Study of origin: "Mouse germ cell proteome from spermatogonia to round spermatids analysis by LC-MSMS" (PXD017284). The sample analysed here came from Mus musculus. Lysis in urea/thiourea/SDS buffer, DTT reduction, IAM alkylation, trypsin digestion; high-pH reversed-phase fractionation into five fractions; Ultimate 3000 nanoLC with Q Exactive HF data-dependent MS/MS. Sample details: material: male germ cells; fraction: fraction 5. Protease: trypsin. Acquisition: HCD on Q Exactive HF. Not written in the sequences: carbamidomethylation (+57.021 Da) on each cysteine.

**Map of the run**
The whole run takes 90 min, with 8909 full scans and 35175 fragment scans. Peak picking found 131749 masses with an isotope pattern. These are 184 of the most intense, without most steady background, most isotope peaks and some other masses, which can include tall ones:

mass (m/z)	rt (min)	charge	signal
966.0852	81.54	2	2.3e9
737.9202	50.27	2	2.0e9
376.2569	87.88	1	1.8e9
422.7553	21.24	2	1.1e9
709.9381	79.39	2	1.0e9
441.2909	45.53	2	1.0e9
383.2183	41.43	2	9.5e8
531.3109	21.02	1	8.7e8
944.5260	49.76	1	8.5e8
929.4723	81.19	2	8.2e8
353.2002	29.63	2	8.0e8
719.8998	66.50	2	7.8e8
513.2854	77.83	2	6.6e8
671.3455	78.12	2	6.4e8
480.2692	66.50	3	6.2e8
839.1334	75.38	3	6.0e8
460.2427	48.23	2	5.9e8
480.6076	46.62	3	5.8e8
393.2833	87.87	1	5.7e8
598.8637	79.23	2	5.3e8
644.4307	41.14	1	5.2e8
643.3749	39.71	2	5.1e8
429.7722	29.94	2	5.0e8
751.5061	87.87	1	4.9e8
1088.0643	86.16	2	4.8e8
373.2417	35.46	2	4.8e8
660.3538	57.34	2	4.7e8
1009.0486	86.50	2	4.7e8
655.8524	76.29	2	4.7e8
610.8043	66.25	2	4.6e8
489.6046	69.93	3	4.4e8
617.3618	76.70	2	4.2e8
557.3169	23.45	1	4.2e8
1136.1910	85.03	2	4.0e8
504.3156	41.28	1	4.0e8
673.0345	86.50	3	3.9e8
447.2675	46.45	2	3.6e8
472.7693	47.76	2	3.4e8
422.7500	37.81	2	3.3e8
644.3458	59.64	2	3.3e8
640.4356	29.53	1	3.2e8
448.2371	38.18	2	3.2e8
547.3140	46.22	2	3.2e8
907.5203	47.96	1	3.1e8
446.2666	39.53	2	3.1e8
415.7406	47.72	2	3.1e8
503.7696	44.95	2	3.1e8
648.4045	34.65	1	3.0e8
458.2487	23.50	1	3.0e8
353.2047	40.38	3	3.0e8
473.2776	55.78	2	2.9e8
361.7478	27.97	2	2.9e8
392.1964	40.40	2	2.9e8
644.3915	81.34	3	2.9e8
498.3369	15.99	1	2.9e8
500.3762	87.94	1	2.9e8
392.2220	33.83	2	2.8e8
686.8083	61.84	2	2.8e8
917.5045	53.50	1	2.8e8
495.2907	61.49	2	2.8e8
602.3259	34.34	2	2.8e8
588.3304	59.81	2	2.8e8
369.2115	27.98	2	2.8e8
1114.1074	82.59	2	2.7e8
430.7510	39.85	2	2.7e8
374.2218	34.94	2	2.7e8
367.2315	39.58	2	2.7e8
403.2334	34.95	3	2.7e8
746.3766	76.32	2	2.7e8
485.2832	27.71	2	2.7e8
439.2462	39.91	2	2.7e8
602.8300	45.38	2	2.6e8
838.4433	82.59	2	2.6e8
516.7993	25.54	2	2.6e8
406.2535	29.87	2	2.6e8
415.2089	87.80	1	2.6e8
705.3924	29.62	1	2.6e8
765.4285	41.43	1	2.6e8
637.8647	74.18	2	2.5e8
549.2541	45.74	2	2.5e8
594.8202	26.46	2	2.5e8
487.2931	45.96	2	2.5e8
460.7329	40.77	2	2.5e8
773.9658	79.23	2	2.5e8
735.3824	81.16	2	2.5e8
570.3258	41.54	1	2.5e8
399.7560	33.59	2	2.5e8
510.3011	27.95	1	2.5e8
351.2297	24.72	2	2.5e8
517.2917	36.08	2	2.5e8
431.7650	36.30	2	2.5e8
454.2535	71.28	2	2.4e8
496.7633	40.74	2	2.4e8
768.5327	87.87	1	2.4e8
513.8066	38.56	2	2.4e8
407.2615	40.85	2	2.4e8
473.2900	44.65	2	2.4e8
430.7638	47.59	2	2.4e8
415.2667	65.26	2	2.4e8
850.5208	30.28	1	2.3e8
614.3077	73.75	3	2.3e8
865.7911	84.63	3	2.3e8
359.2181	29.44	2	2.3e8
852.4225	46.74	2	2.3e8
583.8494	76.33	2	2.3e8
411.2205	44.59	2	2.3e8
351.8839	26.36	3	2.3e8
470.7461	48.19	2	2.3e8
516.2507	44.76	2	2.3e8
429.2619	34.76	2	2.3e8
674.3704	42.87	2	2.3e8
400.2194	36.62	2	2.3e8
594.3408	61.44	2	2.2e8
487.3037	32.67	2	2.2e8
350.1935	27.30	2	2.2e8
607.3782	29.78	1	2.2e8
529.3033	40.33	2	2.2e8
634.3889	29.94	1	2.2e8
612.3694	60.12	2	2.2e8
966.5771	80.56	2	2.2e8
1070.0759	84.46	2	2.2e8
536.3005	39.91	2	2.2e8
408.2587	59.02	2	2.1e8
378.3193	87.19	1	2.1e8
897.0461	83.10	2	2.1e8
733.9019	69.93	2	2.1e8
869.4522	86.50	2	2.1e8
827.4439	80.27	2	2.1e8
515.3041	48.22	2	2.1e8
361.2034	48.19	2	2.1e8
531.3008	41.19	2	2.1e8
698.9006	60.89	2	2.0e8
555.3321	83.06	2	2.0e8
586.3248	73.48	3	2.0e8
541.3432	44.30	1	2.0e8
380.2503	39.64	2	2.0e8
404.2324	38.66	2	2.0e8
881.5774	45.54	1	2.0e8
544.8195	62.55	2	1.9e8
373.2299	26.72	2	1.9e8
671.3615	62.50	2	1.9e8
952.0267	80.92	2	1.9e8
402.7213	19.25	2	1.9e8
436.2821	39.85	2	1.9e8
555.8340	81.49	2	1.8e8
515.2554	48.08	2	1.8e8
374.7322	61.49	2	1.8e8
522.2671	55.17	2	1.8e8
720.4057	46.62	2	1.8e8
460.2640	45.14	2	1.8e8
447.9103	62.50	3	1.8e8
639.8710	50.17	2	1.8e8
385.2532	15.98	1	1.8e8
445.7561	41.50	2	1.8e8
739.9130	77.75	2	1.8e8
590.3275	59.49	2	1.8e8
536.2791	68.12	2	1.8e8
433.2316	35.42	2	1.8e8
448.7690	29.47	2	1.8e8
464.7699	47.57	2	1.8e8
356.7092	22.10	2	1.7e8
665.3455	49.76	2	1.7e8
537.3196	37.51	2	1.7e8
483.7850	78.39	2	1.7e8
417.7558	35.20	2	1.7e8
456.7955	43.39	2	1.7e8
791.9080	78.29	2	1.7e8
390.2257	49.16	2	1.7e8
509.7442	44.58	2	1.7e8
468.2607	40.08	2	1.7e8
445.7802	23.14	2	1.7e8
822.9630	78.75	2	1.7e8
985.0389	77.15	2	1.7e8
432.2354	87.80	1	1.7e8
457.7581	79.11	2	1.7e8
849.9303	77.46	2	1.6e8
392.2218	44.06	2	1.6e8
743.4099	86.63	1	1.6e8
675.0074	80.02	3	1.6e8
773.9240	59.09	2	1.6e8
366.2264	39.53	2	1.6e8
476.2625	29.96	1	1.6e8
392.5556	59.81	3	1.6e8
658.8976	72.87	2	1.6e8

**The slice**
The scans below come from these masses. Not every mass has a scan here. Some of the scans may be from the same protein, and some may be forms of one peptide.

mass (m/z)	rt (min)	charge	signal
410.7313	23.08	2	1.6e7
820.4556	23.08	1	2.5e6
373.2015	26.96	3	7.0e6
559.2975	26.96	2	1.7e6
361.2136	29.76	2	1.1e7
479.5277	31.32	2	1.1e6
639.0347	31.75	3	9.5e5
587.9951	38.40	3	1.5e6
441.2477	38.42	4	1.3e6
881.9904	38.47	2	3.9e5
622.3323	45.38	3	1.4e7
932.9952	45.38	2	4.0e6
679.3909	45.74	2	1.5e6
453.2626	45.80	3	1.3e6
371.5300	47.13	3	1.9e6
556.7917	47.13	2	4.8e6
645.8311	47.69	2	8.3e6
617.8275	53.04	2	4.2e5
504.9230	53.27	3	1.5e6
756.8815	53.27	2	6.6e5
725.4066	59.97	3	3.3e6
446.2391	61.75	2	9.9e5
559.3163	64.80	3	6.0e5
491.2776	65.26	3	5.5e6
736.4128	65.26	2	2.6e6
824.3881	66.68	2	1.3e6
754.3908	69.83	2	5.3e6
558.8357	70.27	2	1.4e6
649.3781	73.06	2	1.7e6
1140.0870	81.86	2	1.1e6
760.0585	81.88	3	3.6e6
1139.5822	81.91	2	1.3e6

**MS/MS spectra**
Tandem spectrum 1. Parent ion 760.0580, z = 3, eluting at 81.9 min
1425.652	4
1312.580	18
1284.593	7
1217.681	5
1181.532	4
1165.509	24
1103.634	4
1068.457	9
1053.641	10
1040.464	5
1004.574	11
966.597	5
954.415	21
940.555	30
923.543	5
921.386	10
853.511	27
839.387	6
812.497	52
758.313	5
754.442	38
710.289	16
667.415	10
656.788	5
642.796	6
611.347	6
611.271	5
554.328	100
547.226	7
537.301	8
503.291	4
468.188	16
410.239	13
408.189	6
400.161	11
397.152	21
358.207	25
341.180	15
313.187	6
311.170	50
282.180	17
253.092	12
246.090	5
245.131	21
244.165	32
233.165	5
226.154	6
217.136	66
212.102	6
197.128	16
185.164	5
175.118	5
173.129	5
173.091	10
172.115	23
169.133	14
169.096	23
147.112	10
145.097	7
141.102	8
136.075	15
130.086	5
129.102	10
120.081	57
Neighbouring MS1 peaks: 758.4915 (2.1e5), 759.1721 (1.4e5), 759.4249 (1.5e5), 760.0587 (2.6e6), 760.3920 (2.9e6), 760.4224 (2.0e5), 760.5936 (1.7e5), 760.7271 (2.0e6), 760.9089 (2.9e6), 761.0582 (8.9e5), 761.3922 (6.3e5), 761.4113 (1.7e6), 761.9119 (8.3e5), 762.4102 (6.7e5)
Fragment matches:
y1 +K	147.11
y2 +P	244.17
y3 +N	358.21
y5 +PV	554.33
y6 +I	667.42
y7 +S	754.44
y8 +V	853.51
y9 +L	966.60
b2 +MI	245.13
b3 +Y	408.19
b6 +FFH	839.39
b7 +D	954.42
b9 +PN	1165.51
b10 +F	1312.58
b10^2	656.79
b11 +L	1425.65
y1-H2O	129.10
y1-NH3	130.09
y2-H2O	226.15
y3-NH3	341.18
y5-NH3	537.30
a2	217.14
internal PV-CO	169.13
internal PV	197.13
internal PN	212.10
internal HD	253.09
internal PVN	311.17
internal FHD	400.16
internal FFHD	547.23
F immonium	120.08
Y immonium	136.08
Rank 1: MIYFFHDPNFLVSIPVNPK (99%)
Protein: Tumor rejection antigen P815A (Trap1a, P19473)

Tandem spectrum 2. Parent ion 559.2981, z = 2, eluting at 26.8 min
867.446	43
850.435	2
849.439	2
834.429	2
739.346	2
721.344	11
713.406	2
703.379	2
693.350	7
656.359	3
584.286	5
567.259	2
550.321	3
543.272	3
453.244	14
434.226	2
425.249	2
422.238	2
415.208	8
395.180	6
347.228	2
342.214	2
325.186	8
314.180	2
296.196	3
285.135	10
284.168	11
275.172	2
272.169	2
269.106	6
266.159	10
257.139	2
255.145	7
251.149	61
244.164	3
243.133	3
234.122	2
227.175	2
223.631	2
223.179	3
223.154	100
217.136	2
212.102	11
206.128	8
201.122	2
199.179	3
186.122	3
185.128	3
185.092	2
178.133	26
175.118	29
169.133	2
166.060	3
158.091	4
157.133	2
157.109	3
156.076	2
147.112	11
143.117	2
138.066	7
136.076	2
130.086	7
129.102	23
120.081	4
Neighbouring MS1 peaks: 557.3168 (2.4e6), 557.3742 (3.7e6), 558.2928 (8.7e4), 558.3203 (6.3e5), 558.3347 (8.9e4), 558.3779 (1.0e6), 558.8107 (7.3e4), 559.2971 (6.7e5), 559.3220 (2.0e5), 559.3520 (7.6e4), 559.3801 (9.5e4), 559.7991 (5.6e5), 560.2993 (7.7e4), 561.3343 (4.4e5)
Fragment matches:
y1 +K	147.11
y2 +H	284.17
y3 +M	415.21
y4 +Q	543.27
y5 +L	656.36
y7 +PN	867.45
y7^2	434.23
b2 +HL	251.15
b6	703.38
b7 +M	834.43
y1-H2O	129.10
y1-NH3	130.09
y2-H2O	266.16
y7-NH3	850.44
a2	223.15
internal PN	212.10
internal MH	269.11
internal LPN	325.19
internal PNLQ	453.24
internal PNLQM	584.29
internal PNLQMH	721.34
Rank 1: HLPNLQMHK (99%)
Protein: TP53-binding protein 1 (Tp53bp1, P70399)

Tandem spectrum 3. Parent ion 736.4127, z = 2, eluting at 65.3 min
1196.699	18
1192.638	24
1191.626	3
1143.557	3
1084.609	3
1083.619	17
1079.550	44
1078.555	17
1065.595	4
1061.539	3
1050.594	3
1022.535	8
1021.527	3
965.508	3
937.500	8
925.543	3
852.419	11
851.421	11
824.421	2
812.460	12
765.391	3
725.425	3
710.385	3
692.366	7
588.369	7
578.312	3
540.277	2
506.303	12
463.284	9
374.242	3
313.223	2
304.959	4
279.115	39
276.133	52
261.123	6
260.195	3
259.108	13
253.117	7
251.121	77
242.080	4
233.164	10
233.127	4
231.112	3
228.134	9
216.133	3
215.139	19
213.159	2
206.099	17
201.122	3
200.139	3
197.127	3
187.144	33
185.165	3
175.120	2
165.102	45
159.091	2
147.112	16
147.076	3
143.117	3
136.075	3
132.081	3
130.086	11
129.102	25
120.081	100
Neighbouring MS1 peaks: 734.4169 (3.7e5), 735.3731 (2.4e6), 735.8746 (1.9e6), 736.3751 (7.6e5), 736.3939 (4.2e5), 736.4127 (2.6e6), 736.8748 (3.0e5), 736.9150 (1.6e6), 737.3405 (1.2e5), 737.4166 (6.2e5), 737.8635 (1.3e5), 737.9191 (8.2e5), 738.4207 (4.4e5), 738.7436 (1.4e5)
Fragment matches:
y1 +K	147.11
y2 +I	260.20
y3 +N	374.24
y5 +TL	588.37
y6 +H	725.43
y7 +S	812.46
y8 +L	925.54
y10 +GT	1083.62
y11 +L	1196.70
b2 +FQ	276.13
y1-H2O	129.10
y1-NH3	130.09
y10-H2O	1065.60
b2-NH3	259.11
F immonium	120.08
Rank 1: FQLGTLSHTLNIK (99%)
Protein: AP-3 complex subunit beta-1 (Ap3b1, Q9Z1T1)

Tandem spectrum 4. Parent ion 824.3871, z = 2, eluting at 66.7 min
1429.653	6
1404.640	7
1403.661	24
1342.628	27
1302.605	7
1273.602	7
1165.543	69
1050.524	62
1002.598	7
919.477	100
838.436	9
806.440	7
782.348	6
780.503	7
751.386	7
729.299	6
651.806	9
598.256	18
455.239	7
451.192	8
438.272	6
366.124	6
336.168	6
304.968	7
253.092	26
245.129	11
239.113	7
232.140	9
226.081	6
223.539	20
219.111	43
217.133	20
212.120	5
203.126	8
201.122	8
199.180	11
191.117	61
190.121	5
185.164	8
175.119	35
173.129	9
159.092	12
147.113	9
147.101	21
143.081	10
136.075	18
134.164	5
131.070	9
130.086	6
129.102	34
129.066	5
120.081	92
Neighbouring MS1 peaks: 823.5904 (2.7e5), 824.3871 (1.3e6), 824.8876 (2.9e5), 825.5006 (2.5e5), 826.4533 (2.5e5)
Fragment matches:
y1 +R	175.12
y2 +G	232.14
y6	751.39
y8 +PA	919.48
y9 +M	1050.52
y10 +D	1165.54
y11 +H	1302.61
y11^2	651.81
y12 +T	1403.66
b2 +FP	245.13
b5 +THD	598.26
b6 +M	729.30
a2	217.13
internal AF-CO	191.12
internal AF	219.11
internal TH	239.11
internal HD	253.09
internal PTH	336.17
internal PTHD	451.19
F immonium	120.08
Rank 1: FPTHDMPAFIQMGR (99%)
Protein: Pantothenate kinase 2, mitochondrial (Pank2, Q7M753)

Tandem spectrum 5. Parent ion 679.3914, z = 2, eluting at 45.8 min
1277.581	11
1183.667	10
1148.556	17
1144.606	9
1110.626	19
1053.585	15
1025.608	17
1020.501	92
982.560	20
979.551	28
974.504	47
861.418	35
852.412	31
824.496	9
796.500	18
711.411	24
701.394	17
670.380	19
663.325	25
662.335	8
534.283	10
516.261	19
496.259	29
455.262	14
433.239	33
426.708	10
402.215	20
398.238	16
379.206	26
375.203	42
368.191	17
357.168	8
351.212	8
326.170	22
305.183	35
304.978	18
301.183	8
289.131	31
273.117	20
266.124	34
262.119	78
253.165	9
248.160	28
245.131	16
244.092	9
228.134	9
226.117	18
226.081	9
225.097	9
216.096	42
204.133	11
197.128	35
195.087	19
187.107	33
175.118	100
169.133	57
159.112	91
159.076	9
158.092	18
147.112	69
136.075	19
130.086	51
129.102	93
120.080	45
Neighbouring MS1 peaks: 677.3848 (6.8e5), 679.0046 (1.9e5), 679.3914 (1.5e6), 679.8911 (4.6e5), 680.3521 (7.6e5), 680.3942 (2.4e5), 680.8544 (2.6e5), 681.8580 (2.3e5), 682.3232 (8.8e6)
Fragment matches:
y1 +K	147.11
y2 +T	248.16
y3 +G	305.18
y5 +GA	433.24
y6 +T	534.28
b6	711.41
b7 +L	824.50
b9 +TG	982.56
b10 +A	1053.59
b11 +G	1110.63
y1-H2O	129.10
y1-NH3	130.09
b2-NH3	253.17
b3-NH3	368.19
a7	796.50
a10	1025.61
precursor-H2O^2	670.38
Rank 1: LRDVLNLTGAGTK (99%)
Protein: Centriolin (Cntrl, A2AL36)

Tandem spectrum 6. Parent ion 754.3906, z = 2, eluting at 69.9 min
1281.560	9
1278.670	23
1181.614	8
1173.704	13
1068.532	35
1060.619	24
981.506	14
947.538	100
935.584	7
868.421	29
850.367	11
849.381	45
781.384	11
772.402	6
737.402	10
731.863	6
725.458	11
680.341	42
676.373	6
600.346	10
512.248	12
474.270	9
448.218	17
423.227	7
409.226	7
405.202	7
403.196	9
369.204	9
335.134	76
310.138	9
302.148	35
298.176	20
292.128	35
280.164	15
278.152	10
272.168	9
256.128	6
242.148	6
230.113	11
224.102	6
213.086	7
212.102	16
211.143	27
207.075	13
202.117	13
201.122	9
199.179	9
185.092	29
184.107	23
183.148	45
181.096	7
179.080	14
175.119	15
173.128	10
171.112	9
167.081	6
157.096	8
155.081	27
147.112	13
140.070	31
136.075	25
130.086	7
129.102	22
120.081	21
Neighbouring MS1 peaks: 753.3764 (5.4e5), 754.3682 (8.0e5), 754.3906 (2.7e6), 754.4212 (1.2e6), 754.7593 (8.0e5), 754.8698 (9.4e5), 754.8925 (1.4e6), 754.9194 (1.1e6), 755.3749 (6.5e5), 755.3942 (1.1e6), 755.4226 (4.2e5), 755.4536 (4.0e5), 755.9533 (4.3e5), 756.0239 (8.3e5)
Fragment matches:
y1 +K	147.11
y2 +M	278.15
y4 +SF	512.25
y6 +PA	680.34
y7 +T	781.38
y8 +S	868.42
y9 +L	981.51
y10 +S	1068.53
y11 +L	1181.61
y12 +P	1278.67
b2 +QT	230.11
y1-H2O	129.10
y1-NH3	130.09
b2-H2O	212.10
b2-NH3	213.09
b3-NH3	310.14
b4-NH3	423.23
a2	202.12
internal PAS	256.13
internal PLS-H2O	280.16
internal PLS	298.18
internal PASF	403.20
F immonium	120.08
Rank 1: QTPLSLSTPASFMK (99%)
Protein: Synaptonemal complex protein 1 (Sycp1, Q62209)

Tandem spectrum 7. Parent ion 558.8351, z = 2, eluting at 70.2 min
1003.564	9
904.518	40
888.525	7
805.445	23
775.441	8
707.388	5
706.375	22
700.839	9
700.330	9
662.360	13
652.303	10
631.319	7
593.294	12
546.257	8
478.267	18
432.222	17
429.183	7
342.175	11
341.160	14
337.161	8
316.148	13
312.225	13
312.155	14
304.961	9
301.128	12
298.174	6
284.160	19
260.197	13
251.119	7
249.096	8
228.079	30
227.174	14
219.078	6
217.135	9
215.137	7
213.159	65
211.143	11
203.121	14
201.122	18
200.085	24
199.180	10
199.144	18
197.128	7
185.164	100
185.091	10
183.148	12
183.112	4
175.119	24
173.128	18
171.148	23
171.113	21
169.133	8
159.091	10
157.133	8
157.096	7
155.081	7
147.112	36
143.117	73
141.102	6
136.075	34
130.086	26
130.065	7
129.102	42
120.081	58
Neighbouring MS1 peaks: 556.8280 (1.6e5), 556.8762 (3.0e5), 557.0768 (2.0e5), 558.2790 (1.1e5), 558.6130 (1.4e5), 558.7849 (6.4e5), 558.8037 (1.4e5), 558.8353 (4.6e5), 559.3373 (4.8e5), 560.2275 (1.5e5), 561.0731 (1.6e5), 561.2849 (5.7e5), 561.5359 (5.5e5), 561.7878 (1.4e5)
Fragment matches:
y1 +K	147.11
y2 +I	260.20
y4 +SM	478.27
y5 +D	593.29
y6 +L	706.38
y7 +V	805.45
y8 +V	904.52
b2 +IV	213.16
b3 +V	312.23
y1-H2O	129.10
y1-NH3	130.09
a2	185.16
internal LDS	316.15
Rank 1: IVVVLDSMIK (99%)
Protein: WD repeat domain phosphoinositide-interacting protein 3 (Wdr45b, Q9CR39)

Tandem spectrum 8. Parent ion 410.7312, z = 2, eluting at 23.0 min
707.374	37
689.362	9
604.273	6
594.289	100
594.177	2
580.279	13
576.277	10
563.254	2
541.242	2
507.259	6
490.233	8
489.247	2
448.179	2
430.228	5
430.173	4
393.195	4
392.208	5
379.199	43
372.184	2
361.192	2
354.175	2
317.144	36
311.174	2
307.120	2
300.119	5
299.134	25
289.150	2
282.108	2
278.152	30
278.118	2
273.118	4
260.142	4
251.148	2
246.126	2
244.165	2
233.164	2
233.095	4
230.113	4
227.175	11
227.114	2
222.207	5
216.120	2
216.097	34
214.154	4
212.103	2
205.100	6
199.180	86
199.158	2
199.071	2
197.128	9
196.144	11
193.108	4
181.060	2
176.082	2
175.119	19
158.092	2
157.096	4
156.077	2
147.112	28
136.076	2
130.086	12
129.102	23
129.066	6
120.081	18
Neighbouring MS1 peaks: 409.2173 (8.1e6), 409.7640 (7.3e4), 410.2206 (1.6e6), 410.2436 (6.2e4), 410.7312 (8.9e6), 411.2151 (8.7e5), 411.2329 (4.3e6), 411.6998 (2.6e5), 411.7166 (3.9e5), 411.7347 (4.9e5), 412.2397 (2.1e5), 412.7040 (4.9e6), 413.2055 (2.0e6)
Fragment matches:
y1 +K	147.11
y2 +M	278.15
y3 +T	379.20
y4 +Q	507.26
y5 +S	594.29
y6 +L	707.37
b2 +LL	227.18
y1-H2O	129.10
y1-NH3	130.09
y2-H2O	260.14
y3-H2O	361.19
y4-H2O	489.25
y4-NH3	490.23
y5-H2O	576.28
y6-H2O	689.36
a2	199.18
internal TM-CO	205.10
internal QT-H2O	212.10
internal SQ	216.10
internal QT	230.11
internal TM	233.10
internal SQT-H2O	299.13
internal SQT	317.14
internal LSQT	430.23
Rank 1: LLSQTMK (99%)
Protein: Lipopolysaccharide-responsive and beige-like anchor protein (Lrba, Q9ESE1)

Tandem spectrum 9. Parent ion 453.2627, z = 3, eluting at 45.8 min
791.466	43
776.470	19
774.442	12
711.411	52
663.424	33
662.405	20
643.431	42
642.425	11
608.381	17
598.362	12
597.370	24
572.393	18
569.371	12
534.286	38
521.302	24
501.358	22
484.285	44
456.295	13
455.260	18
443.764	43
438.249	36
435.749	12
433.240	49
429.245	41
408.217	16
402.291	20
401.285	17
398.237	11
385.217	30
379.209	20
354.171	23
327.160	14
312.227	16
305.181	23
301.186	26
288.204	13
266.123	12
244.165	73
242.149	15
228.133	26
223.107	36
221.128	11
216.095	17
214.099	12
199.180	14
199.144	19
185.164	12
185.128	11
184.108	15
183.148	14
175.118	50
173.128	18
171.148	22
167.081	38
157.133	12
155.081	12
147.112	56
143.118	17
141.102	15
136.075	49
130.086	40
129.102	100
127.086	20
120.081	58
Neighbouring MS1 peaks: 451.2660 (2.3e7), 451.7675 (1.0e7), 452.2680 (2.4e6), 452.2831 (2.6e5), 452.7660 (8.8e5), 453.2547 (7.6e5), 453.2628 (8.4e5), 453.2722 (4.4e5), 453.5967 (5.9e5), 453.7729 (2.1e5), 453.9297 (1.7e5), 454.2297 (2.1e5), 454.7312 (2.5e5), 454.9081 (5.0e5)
Same neutral mass as scan 5, at another charge and at about the same time. Recurring here: that scan's b6, y1, y3, y5 and y6.
Fragment matches:
y1 +K	147.11
y3 +GT	305.18
y5 +GA	433.24
y6 +T	534.29
b3 +LRD	385.22
b4 +V	484.29
b5 +L	597.37
b6 +N	711.41
y1-H2O	129.10
y1-NH3	130.09
b2-NH3^2	127.09
b3-H2O^2	184.11
a5	569.37
Rank 1: LRDVLNLTGAGTK (99%)
Protein: Centriolin (Cntrl, A2AL36)

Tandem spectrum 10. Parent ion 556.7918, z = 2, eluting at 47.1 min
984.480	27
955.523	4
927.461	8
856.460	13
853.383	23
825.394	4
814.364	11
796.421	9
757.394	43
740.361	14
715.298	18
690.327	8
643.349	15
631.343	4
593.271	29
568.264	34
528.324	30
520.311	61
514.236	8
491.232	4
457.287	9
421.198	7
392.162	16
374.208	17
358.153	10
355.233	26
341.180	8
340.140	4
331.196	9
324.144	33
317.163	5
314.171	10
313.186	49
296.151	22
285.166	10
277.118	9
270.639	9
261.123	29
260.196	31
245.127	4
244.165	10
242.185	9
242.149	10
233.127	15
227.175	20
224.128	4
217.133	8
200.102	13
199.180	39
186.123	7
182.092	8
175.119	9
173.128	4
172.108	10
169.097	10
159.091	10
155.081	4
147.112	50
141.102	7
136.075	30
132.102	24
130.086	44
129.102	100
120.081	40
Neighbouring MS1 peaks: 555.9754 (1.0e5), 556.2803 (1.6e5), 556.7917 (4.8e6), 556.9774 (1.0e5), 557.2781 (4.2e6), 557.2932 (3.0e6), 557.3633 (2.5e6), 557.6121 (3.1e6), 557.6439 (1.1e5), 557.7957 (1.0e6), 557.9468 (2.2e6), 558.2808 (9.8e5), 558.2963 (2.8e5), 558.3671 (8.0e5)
Fragment matches:
y1 +K	147.11
y2 +L	260.20
y4 +PY	520.31
y6 +FE	796.42
y7 +M	927.46
y8 +G	984.48
b2 +KG	186.12
b3 +M	317.16
b5 +FE	593.27
b6 +P	690.33
b7 +Y	853.38
y1-H2O	129.10
y1-NH3	130.09
y2-H2O	242.19
y5-H2O	631.34
b2-NH3	169.10
a7	825.39
internal PYL	374.21
F immonium	120.08
Y immonium	136.08
Rank 1: KGMFEPYLK (99%)
Protein: AP-3 complex subunit beta-1 (Ap3b1, Q9Z1T1)

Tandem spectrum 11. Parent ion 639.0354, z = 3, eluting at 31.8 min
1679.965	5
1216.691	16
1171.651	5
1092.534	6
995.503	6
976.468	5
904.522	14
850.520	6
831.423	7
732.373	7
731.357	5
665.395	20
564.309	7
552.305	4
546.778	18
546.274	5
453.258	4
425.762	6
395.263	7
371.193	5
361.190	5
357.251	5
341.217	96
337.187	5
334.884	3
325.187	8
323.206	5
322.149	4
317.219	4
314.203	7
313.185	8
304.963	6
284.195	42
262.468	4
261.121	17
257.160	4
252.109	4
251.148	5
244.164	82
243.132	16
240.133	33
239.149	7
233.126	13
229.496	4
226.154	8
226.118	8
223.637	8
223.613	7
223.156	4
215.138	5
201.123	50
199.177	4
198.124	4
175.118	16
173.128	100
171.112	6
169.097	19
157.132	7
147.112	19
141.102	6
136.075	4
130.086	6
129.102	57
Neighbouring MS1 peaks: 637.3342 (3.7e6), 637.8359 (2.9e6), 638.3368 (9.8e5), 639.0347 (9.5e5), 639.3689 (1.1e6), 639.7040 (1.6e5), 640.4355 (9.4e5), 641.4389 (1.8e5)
Fragment matches:
y1 +K	147.11
y2 +P	244.16
y3 +P	341.22
y3^2	171.11
y6 +PQV	665.40
y9 +PAA	904.52
y12 +PSK	1216.69
b2 +SL	201.12
b3 +L	314.20
y1-H2O	129.10
y1-NH3	130.09
y2-H2O	226.15
y3-H2O	323.21
a2	173.13
internal PA-CO	141.10
internal PA	169.10
internal PQ-CO	198.12
internal LE-CO	215.14
internal PQ	226.12
internal PAA	240.13
internal LE	243.13
internal QK	257.16
internal KPS	313.19
internal PQV	325.19
internal PAAP	337.19
internal LEQ	371.19
internal PAAPQV	564.31
Rank 1: SLLEQKPSKPAAPQVPPK (90%)
Protein: CD2-associated protein (Cd2ap, Q9JLQ0)

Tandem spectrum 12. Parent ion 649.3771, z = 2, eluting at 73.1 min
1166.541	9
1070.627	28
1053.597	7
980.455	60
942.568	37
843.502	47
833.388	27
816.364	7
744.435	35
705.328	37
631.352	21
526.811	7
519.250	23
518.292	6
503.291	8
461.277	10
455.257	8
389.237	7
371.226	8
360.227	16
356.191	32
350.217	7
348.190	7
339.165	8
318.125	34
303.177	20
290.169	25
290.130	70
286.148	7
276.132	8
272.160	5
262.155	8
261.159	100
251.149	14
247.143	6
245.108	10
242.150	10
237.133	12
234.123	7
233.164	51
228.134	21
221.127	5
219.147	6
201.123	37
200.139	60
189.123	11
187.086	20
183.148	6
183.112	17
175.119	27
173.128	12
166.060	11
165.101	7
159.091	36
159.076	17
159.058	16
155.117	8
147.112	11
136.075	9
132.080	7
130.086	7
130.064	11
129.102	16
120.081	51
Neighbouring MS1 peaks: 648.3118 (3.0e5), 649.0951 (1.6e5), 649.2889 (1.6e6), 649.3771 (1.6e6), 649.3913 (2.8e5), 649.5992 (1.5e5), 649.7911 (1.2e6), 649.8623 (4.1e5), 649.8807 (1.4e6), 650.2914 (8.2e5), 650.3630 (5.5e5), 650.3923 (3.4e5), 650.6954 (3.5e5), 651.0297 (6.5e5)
Fragment matches:
y1 +R	175.12
y4 +QLS	503.29
y5 +Q	631.35
y6 +L	744.44
y7 +V	843.50
y8 +V	942.57
y9 +Q	1070.63
b2 +NL	228.13
b3 +Q	356.19
b4 +V	455.26
y9-NH3	1053.60
y9-H2O^2	526.81
b3-NH3	339.17
a2	200.14
Rank 1: NLQVVLQQLSR (99%)
Protein: Centriolin (Cntrl, A2AL36)
Probable co-eluting peptide: MWFQWSEQR, charge 2, m/z 649.29; its peaks: y2 303.18, b2 318.13, y4 519.25, y5 705.33, y6 833.39, y7 980.46, y8 1166.54

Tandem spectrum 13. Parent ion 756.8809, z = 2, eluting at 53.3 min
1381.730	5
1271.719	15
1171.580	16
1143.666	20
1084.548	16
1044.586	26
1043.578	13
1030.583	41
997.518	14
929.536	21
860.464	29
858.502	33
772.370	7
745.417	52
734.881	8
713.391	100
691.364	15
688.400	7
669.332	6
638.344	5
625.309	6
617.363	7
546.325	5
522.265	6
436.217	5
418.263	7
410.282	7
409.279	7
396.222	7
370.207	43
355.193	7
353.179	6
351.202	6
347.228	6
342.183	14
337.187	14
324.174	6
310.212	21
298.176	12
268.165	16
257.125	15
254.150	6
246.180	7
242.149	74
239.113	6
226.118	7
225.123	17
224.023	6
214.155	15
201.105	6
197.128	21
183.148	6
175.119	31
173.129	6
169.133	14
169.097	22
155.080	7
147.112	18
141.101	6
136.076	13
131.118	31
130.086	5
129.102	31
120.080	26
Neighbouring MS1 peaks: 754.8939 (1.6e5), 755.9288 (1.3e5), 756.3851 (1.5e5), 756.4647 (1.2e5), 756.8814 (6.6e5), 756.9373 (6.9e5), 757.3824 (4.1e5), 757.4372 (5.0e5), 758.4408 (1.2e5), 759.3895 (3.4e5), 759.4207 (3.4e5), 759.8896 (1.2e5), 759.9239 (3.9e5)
Fragment matches:
y1 +R	175.12
y7	713.39
y8 +F	860.46
y9 +H	997.52
y10 +S	1084.55
y11 +S	1171.58
y13 +PL	1381.73
y13^2	691.36
b3 +MPL	342.18
b3-H2O	324.17
a2	201.11
internal PLS	298.18
internal PLSSH	522.27
internal PLSSHF	669.33
F immonium	120.08
Rank 1: MPLSSHFPGPSSLR (99%)
Protein: Centriolin (Cntrl, A2AL36)
Probable co-eluting peptide: IQQLTALGAAQATVK, charge 2, m/z 756.94; its peaks: y1 147.11, b2 242.15, y2 246.18, y3 347.23, b3 370.21, y4 418.26, y5 546.33, y6 617.36, y7 688.40, y8 745.42, y9 858.50, y10 929.54, y11 1030.58, y12 1143.67, y13 1271.72

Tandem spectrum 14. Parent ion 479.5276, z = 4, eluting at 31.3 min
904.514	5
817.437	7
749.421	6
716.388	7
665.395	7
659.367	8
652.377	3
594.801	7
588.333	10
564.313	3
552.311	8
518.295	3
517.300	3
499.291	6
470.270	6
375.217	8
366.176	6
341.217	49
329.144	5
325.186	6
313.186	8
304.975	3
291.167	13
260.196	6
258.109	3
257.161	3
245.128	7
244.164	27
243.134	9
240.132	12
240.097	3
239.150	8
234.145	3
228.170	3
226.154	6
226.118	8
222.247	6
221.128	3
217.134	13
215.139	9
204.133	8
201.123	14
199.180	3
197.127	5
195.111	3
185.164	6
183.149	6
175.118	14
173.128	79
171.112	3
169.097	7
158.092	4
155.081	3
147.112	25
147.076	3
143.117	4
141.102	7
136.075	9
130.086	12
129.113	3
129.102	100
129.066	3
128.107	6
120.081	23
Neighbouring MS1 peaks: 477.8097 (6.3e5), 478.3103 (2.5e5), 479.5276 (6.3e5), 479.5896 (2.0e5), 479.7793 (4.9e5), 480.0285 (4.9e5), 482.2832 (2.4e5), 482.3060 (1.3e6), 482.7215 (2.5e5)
The same neutral mass as scan 11, at another charge and at about the same time. Recurring here: that scan's b2, y1, y2, y3, y3^2, y6 and y9.
Fragment matches:
y1 +K	147.11
y2 +P	244.16
y3 +P	341.22
y3^2	171.11
y6 +PQV	665.40
y9 +PAA	904.51
b2 +SL	201.12
y1-H2O	129.10
y1-NH3	130.09
y2-H2O	226.15
a2	173.13
internal PAA	240.13
internal KPS	313.19
internal PQV	325.19
internal PSKPAA	552.31
internal PAAPQV	564.31
Rank 1: SLLEQKPSKPAAPQVPPK (85%)
Protein: CD2-associated protein (Cd2ap, Q9JLQ0)

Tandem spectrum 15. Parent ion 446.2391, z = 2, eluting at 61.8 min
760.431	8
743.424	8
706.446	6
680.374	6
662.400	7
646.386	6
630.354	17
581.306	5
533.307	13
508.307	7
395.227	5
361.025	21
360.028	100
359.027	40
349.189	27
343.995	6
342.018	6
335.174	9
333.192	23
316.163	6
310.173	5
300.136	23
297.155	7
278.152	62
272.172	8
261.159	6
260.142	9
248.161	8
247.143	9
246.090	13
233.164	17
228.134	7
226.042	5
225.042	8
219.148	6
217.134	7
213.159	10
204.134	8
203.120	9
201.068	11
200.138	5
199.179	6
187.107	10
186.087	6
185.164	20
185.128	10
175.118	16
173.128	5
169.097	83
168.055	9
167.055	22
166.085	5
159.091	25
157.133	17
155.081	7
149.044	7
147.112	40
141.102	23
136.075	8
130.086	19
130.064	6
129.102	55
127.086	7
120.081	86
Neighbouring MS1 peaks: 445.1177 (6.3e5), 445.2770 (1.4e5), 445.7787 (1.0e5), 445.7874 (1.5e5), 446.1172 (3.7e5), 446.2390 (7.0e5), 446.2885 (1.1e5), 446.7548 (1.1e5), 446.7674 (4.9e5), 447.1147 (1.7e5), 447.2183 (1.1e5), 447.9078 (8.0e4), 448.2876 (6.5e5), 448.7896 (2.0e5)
Fragment matches:
y1 +K	147.11
y2 +W	333.19
y4 +SL	533.31
y5 +I	646.39
y6 +N	760.43
b2 +MN	246.09
y1-H2O	129.10
y1-NH3	130.09
y2-NH3	316.16
W immonium	159.09
Rank 1: MNISLWK (90%)
Protein: Probable JmjC domain-containing histone demethylation protein 2C (Jmjd1c, Q69ZK6)

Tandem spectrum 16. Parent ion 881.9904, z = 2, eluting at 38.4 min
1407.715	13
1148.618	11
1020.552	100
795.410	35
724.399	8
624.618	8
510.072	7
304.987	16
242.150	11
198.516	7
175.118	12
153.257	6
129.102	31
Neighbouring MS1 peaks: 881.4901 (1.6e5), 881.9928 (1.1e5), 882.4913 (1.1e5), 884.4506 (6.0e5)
Fragment matches:
y1 +R	175.12
y6	724.40
y9 +PAQ	1020.55
y10 +Q	1148.62
y12 +QM	1407.72
internal LQ	242.15
Rank 1: KLLQMQPAQHGEIIR isolated at M+1 (90%)
Protein: AP-3 complex subunit beta-1 (Ap3b1, Q9Z1T1)

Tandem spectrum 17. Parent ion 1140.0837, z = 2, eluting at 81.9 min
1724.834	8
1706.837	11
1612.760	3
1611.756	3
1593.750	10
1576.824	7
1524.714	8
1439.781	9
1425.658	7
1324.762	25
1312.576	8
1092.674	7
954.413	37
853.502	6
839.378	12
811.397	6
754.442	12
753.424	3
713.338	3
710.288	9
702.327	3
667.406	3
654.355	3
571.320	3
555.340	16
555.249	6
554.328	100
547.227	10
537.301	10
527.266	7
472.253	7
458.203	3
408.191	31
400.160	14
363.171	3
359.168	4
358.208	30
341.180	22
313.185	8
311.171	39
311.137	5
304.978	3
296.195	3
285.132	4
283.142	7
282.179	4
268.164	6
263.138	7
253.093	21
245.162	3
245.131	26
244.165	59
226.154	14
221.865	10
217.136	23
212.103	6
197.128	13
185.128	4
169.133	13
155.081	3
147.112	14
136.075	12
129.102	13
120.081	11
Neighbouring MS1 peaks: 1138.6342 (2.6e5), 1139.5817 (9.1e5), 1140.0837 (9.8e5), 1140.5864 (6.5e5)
Fragment matches:
y1 +K	147.11
y2 +P	244.17
y3 +N	358.21
y5 +PV	554.33
y6 +I	667.41
y7 +S	754.44
y8 +V	853.50
y12	1324.76
y13 +D	1439.78
y14 +H	1576.82
b2 +MI	245.13
b3 +Y	408.19
b4 +F	555.25
b5 +F	702.33
b6 +H	839.38
b7 +D	954.41
b10 +PNF	1312.58
b11 +L	1425.66
b11^2	713.34
b12 +V	1524.71
b13 +S	1611.76
b14 +I	1724.83
y1-H2O	129.10
y2-H2O	226.15
y3-NH3	341.18
y5-NH3	537.30
y12-NH3^2	654.36
b13-H2O	1593.75
b14-H2O	1706.84
a2	217.14
a4	527.27
a6	811.40
internal PV-CO	169.13
internal PV	197.13
internal PN	212.10
internal HD	253.09
internal YF-CO	283.14
internal FH	285.13
internal YF	311.14
internal PVN	311.17
internal PNF	359.17
internal FHD	400.16
internal YFF	458.20
internal PNFL	472.25
internal FFHD	547.23
internal PNFLV	571.32
F immonium	120.08
Y immonium	136.08
b13 isotope	1612.76
Rank 1: MIYFFHDPNFLVSIPVNPK isolated at M+1 (99%)
Protein: Tumor rejection antigen P815A (Trap1a, P19473)

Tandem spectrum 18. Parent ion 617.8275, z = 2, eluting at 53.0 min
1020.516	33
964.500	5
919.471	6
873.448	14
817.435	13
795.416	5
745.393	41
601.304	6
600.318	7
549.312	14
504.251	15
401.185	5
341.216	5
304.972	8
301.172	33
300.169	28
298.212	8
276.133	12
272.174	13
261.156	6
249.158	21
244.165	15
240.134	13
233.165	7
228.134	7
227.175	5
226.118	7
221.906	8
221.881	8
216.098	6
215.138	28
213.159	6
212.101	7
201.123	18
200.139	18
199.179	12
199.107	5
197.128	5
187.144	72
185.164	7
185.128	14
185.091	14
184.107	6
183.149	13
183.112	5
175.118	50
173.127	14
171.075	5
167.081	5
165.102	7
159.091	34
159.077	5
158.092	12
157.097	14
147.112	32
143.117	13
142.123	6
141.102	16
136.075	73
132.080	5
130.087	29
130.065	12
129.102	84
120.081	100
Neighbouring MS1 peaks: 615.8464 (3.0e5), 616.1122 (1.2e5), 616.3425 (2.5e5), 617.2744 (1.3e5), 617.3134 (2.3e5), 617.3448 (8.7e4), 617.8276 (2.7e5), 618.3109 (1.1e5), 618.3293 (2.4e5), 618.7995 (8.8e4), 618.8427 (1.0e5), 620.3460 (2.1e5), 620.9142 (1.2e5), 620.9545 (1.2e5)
Fragment matches:
y1 +R	175.12
y4 +TNN	504.25
y6 +QI	745.39
y7 +Q	873.45
y8 +F	1020.52
b2 +TI	215.14
y1-NH3	158.09
y5-H2O^2	300.17
b2-H2O	197.13
a2	187.14
F immonium	120.08
Rank 1: TIFQQITNNR (98%)
Protein: F-box only protein 10 (Fbxo10, Q7TQF2)

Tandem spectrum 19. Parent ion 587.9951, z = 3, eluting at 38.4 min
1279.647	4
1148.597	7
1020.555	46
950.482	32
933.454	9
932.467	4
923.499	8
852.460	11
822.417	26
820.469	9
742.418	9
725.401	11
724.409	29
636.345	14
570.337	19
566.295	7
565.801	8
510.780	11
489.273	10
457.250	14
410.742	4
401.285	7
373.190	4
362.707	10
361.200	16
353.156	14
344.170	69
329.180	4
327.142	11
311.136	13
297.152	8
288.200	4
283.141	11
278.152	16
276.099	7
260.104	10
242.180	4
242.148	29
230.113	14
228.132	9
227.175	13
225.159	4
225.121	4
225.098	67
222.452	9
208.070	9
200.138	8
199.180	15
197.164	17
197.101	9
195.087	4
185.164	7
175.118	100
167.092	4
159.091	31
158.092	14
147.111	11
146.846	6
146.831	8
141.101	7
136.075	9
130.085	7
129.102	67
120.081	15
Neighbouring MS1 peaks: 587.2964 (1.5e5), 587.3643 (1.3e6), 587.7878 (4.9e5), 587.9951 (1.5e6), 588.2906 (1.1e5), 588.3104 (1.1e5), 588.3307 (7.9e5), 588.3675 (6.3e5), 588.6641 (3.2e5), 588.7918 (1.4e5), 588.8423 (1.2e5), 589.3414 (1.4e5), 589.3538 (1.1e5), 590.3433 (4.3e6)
Fragment matches:
y1 +R	175.12
y2 +I	288.20
y3 +I	401.29
y6 +HGE	724.41
y6^2	362.71
y7 +Q	852.46
y8 +A	923.50
y9 +P	1020.56
y9^2	510.78
y10 +Q	1148.60
y11 +M	1279.65
b2 +KL	242.18
b6	742.42
y1-NH3	158.09
y10-H2O^2	565.80
y10-NH3^2	566.30
b2-NH3	225.16
b6-NH3	725.40
internal QPA	297.15
internal LQM	373.19
Rank 1: KLLQMQPAQHGEIIR (99%)
Protein: AP-3 complex subunit beta-1 (Ap3b1, Q9Z1T1)

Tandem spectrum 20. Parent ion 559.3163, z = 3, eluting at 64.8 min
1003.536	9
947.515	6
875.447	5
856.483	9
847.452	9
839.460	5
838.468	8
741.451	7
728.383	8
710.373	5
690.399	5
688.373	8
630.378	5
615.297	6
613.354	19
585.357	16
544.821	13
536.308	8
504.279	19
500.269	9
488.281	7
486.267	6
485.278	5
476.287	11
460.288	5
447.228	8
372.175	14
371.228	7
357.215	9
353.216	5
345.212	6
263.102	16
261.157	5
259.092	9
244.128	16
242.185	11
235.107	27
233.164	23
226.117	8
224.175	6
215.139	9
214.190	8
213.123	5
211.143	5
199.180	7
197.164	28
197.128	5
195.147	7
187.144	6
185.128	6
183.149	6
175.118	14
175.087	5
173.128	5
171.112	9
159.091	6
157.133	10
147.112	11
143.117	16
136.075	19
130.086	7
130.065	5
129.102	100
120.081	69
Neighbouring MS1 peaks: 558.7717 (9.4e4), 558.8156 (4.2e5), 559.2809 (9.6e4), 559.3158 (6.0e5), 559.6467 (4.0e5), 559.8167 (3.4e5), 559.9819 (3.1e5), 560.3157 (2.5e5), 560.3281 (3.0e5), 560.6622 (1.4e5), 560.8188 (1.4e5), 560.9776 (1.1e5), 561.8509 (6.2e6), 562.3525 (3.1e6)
Fragment matches:
y1 +R	175.12
b2 +LG	171.11
b5 +EVT	500.27
b6 +L	613.35
b7 +K	741.45
b7^2	371.23
b8 +D	856.48
b9 +F	1003.54
b8-H2O	838.47
a2	143.12
a6	585.36
internal LKDF	504.28
F immonium	120.08
Rank 1: LGEVTLKDFKAAIDR (25%)
Protein: Dixin (Dixdc1, Q80Y83), if the peptide is right

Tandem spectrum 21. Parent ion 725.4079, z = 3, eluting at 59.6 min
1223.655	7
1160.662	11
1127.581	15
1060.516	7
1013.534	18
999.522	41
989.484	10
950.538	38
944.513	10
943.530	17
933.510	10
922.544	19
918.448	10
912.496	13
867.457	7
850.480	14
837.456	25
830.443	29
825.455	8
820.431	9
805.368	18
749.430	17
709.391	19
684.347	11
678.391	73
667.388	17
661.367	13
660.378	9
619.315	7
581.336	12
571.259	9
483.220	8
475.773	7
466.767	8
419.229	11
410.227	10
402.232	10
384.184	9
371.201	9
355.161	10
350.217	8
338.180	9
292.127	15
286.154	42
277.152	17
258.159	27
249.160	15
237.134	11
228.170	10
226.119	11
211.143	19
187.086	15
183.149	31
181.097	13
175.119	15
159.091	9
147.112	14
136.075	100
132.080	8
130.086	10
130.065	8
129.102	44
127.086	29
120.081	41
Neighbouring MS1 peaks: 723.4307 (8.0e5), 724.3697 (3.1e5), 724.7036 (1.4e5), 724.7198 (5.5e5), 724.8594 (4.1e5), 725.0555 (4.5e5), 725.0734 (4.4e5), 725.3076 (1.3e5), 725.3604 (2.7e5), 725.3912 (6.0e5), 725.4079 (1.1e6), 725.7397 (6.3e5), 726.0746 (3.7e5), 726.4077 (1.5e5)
Fragment matches: nothing assigned
Rank 1: unidentified

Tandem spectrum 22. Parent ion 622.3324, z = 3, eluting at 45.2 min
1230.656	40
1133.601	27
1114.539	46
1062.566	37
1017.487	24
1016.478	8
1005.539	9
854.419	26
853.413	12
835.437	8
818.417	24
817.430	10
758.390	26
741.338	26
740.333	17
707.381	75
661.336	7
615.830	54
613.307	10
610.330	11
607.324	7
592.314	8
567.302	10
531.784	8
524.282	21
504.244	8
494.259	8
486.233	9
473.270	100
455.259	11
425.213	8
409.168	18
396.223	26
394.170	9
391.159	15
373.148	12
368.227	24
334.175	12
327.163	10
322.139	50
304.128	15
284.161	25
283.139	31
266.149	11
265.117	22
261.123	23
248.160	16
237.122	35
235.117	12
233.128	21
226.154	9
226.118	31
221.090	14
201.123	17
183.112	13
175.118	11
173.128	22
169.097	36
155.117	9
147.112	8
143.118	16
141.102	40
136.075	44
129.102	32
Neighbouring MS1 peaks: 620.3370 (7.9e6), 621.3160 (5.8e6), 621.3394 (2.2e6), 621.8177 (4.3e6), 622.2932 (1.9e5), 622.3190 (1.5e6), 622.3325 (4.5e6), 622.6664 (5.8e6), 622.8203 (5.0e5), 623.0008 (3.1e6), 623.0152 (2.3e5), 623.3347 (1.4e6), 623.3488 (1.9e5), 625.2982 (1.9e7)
Fragment matches:
y1 +K	147.11
y2 +T	248.16
y4 +PQ	473.27
y5 +H	610.33
y6 +P	707.38
y7 +Q	835.44
y9 +GI	1005.54
y10 +G	1062.57
y10^2	531.78
y11 +A	1133.60
y11^2	567.30
y12 +P	1230.66
y12^2	615.83
b2 +IS	201.12
y1-H2O	129.10
y4-H2O	455.26
y5-H2O	592.31
y7-H2O	817.43
y7-NH3	818.42
y12-NH3^2	607.32
b2-H2O	183.11
b3-H2O	284.16
b5-H2O	504.24
a2	173.13
internal PA-CO	141.10
internal PA	169.10
internal YG	221.09
internal QP	226.12
internal PH	235.12
internal TY-CO	237.12
internal TY	265.12
internal PAGG	283.14
internal TYG-H2O	304.13
internal TYG	322.14
internal PQT	327.16
internal YGL	334.18
internal GIQP	396.22
internal STYG	409.17
internal PAGGIQ	524.28
Y immonium	136.08
Rank 1: ISTYGLPAGGIQPHPQTK (99%)
Protein: CD2-associated protein (Cd2ap, Q9JLQ0)

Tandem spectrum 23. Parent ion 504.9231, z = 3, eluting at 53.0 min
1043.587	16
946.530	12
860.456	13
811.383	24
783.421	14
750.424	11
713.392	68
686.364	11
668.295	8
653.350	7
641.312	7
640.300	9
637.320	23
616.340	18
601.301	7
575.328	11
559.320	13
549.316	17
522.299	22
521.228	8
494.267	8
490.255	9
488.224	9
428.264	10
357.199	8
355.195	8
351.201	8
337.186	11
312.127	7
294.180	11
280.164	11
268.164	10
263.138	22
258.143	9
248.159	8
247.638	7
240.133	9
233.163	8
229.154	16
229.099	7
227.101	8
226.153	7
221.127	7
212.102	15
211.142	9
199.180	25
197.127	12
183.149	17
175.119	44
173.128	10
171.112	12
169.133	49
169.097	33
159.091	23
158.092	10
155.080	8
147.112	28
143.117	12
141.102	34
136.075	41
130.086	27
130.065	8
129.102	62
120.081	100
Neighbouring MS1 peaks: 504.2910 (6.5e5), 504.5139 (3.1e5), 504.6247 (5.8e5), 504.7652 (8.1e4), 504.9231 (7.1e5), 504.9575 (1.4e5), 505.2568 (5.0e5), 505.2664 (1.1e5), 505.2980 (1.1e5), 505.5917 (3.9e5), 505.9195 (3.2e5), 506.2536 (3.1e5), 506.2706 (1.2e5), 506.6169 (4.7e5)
The same neutral mass as scan 13, at another charge and at about the same time. Recurring here: scan 13's y1, y7 and y8.
Fragment matches:
y1 +R	175.12
y5	559.32
y5^2	280.16
y6 +G	616.34
y7 +P	713.39
y7^2	357.20
y8 +F	860.46
b2 +MP	229.10
y1-NH3	158.09
y9-H2O^2	490.26
internal SSH	312.13
F immonium	120.08
Rank 1: MPLSSHFPGPSSLR (90%)
Protein: Centriolin (Cntrl, A2AL36)
Probable co-eluting peptide: PAVSLPPKENALFK, charge 3, m/z 504.29; its peaks: y1 147.11, b2 169.10, b3 268.16, y2 294.18, b4 355.20, y8 946.53, y9 1043.59

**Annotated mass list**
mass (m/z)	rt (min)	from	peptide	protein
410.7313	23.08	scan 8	LLSQTMK	Lrba
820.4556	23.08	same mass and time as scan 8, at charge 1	LLSQTMK	Lrba
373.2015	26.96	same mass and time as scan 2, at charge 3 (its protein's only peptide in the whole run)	HLPNLQMHK	Tp53bp1 (rests on one peptide)
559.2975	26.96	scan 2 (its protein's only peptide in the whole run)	HLPNLQMHK	Tp53bp1 (rests on one peptide)
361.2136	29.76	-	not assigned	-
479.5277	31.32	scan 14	SLLEQKPSKPAAPQVPPK	Cd2ap
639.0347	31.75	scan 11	SLLEQKPSKPAAPQVPPK	Cd2ap
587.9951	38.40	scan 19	KLLQMQPAQHGEIIR	Ap3b1
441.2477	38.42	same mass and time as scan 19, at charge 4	KLLQMQPAQHGEIIR	Ap3b1
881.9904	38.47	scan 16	KLLQMQPAQHGEIIR isolated at M+1	Ap3b1
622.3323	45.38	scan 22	ISTYGLPAGGIQPHPQTK	Cd2ap
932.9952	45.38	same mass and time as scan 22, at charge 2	ISTYGLPAGGIQPHPQTK	Cd2ap
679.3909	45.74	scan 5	LRDVLNLTGAGTK	Cntrl
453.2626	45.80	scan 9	LRDVLNLTGAGTK	Cntrl
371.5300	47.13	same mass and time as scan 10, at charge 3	KGMFEPYLK	Ap3b1
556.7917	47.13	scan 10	KGMFEPYLK	Ap3b1
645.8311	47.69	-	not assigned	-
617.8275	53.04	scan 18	TIFQQITNNR	Fbxo10
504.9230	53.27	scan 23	MPLSSHFPGPSSLR	Cntrl
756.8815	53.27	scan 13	MPLSSHFPGPSSLR	Cntrl
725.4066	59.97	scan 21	not assigned	-
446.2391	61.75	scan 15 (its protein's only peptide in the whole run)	MNISLWK	Jmjd1c (rests on one peptide)
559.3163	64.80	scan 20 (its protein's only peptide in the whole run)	LGEVTLKDFKAAIDR (only a guess)	Dixdc1, if the peptide is right (rests on one peptide)
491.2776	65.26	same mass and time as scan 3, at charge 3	FQLGTLSHTLNIK	Ap3b1
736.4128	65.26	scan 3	FQLGTLSHTLNIK	Ap3b1
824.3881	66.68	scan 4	FPTHDMPAFIQMGR	Pank2
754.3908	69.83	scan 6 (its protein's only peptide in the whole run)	QTPLSLSTPASFMK	Sycp1 (rests on one peptide)
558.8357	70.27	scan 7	IVVVLDSMIK	Wdr45b
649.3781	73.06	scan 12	NLQVVLQQLSR	Cntrl
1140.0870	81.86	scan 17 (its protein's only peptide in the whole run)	MIYFFHDPNFLVSIPVNPK isolated at M+1	Trap1a (rests on one peptide)
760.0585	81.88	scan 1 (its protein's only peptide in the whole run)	MIYFFHDPNFLVSIPVNPK	Trap1a (rests on one peptide)
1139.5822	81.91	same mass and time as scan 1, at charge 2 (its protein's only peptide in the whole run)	MIYFFHDPNFLVSIPVNPK	Trap1a (rests on one peptide)

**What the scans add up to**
- Scans 3, 10, 16 and 19: 3 peptides of AP-3 complex subunit beta-1 (Ap3b1, Q9Z1T1). These scans cover residues 366-374, 468-482 and 618-630 of its 1105 residues.
- Scans 5, 9, 12, 13 and 23: 3 peptides of Centriolin (Cntrl, A2AL36). These scans cover residues 14-27, 1096-1108 and 1686-1696 of its 2334 residues.
- Scans 11, 14 and 22: 2 peptides of CD2-associated protein (Cd2ap, Q9JLQ0). These scans cover residues 85-102 and 373-390 of its 637 residues.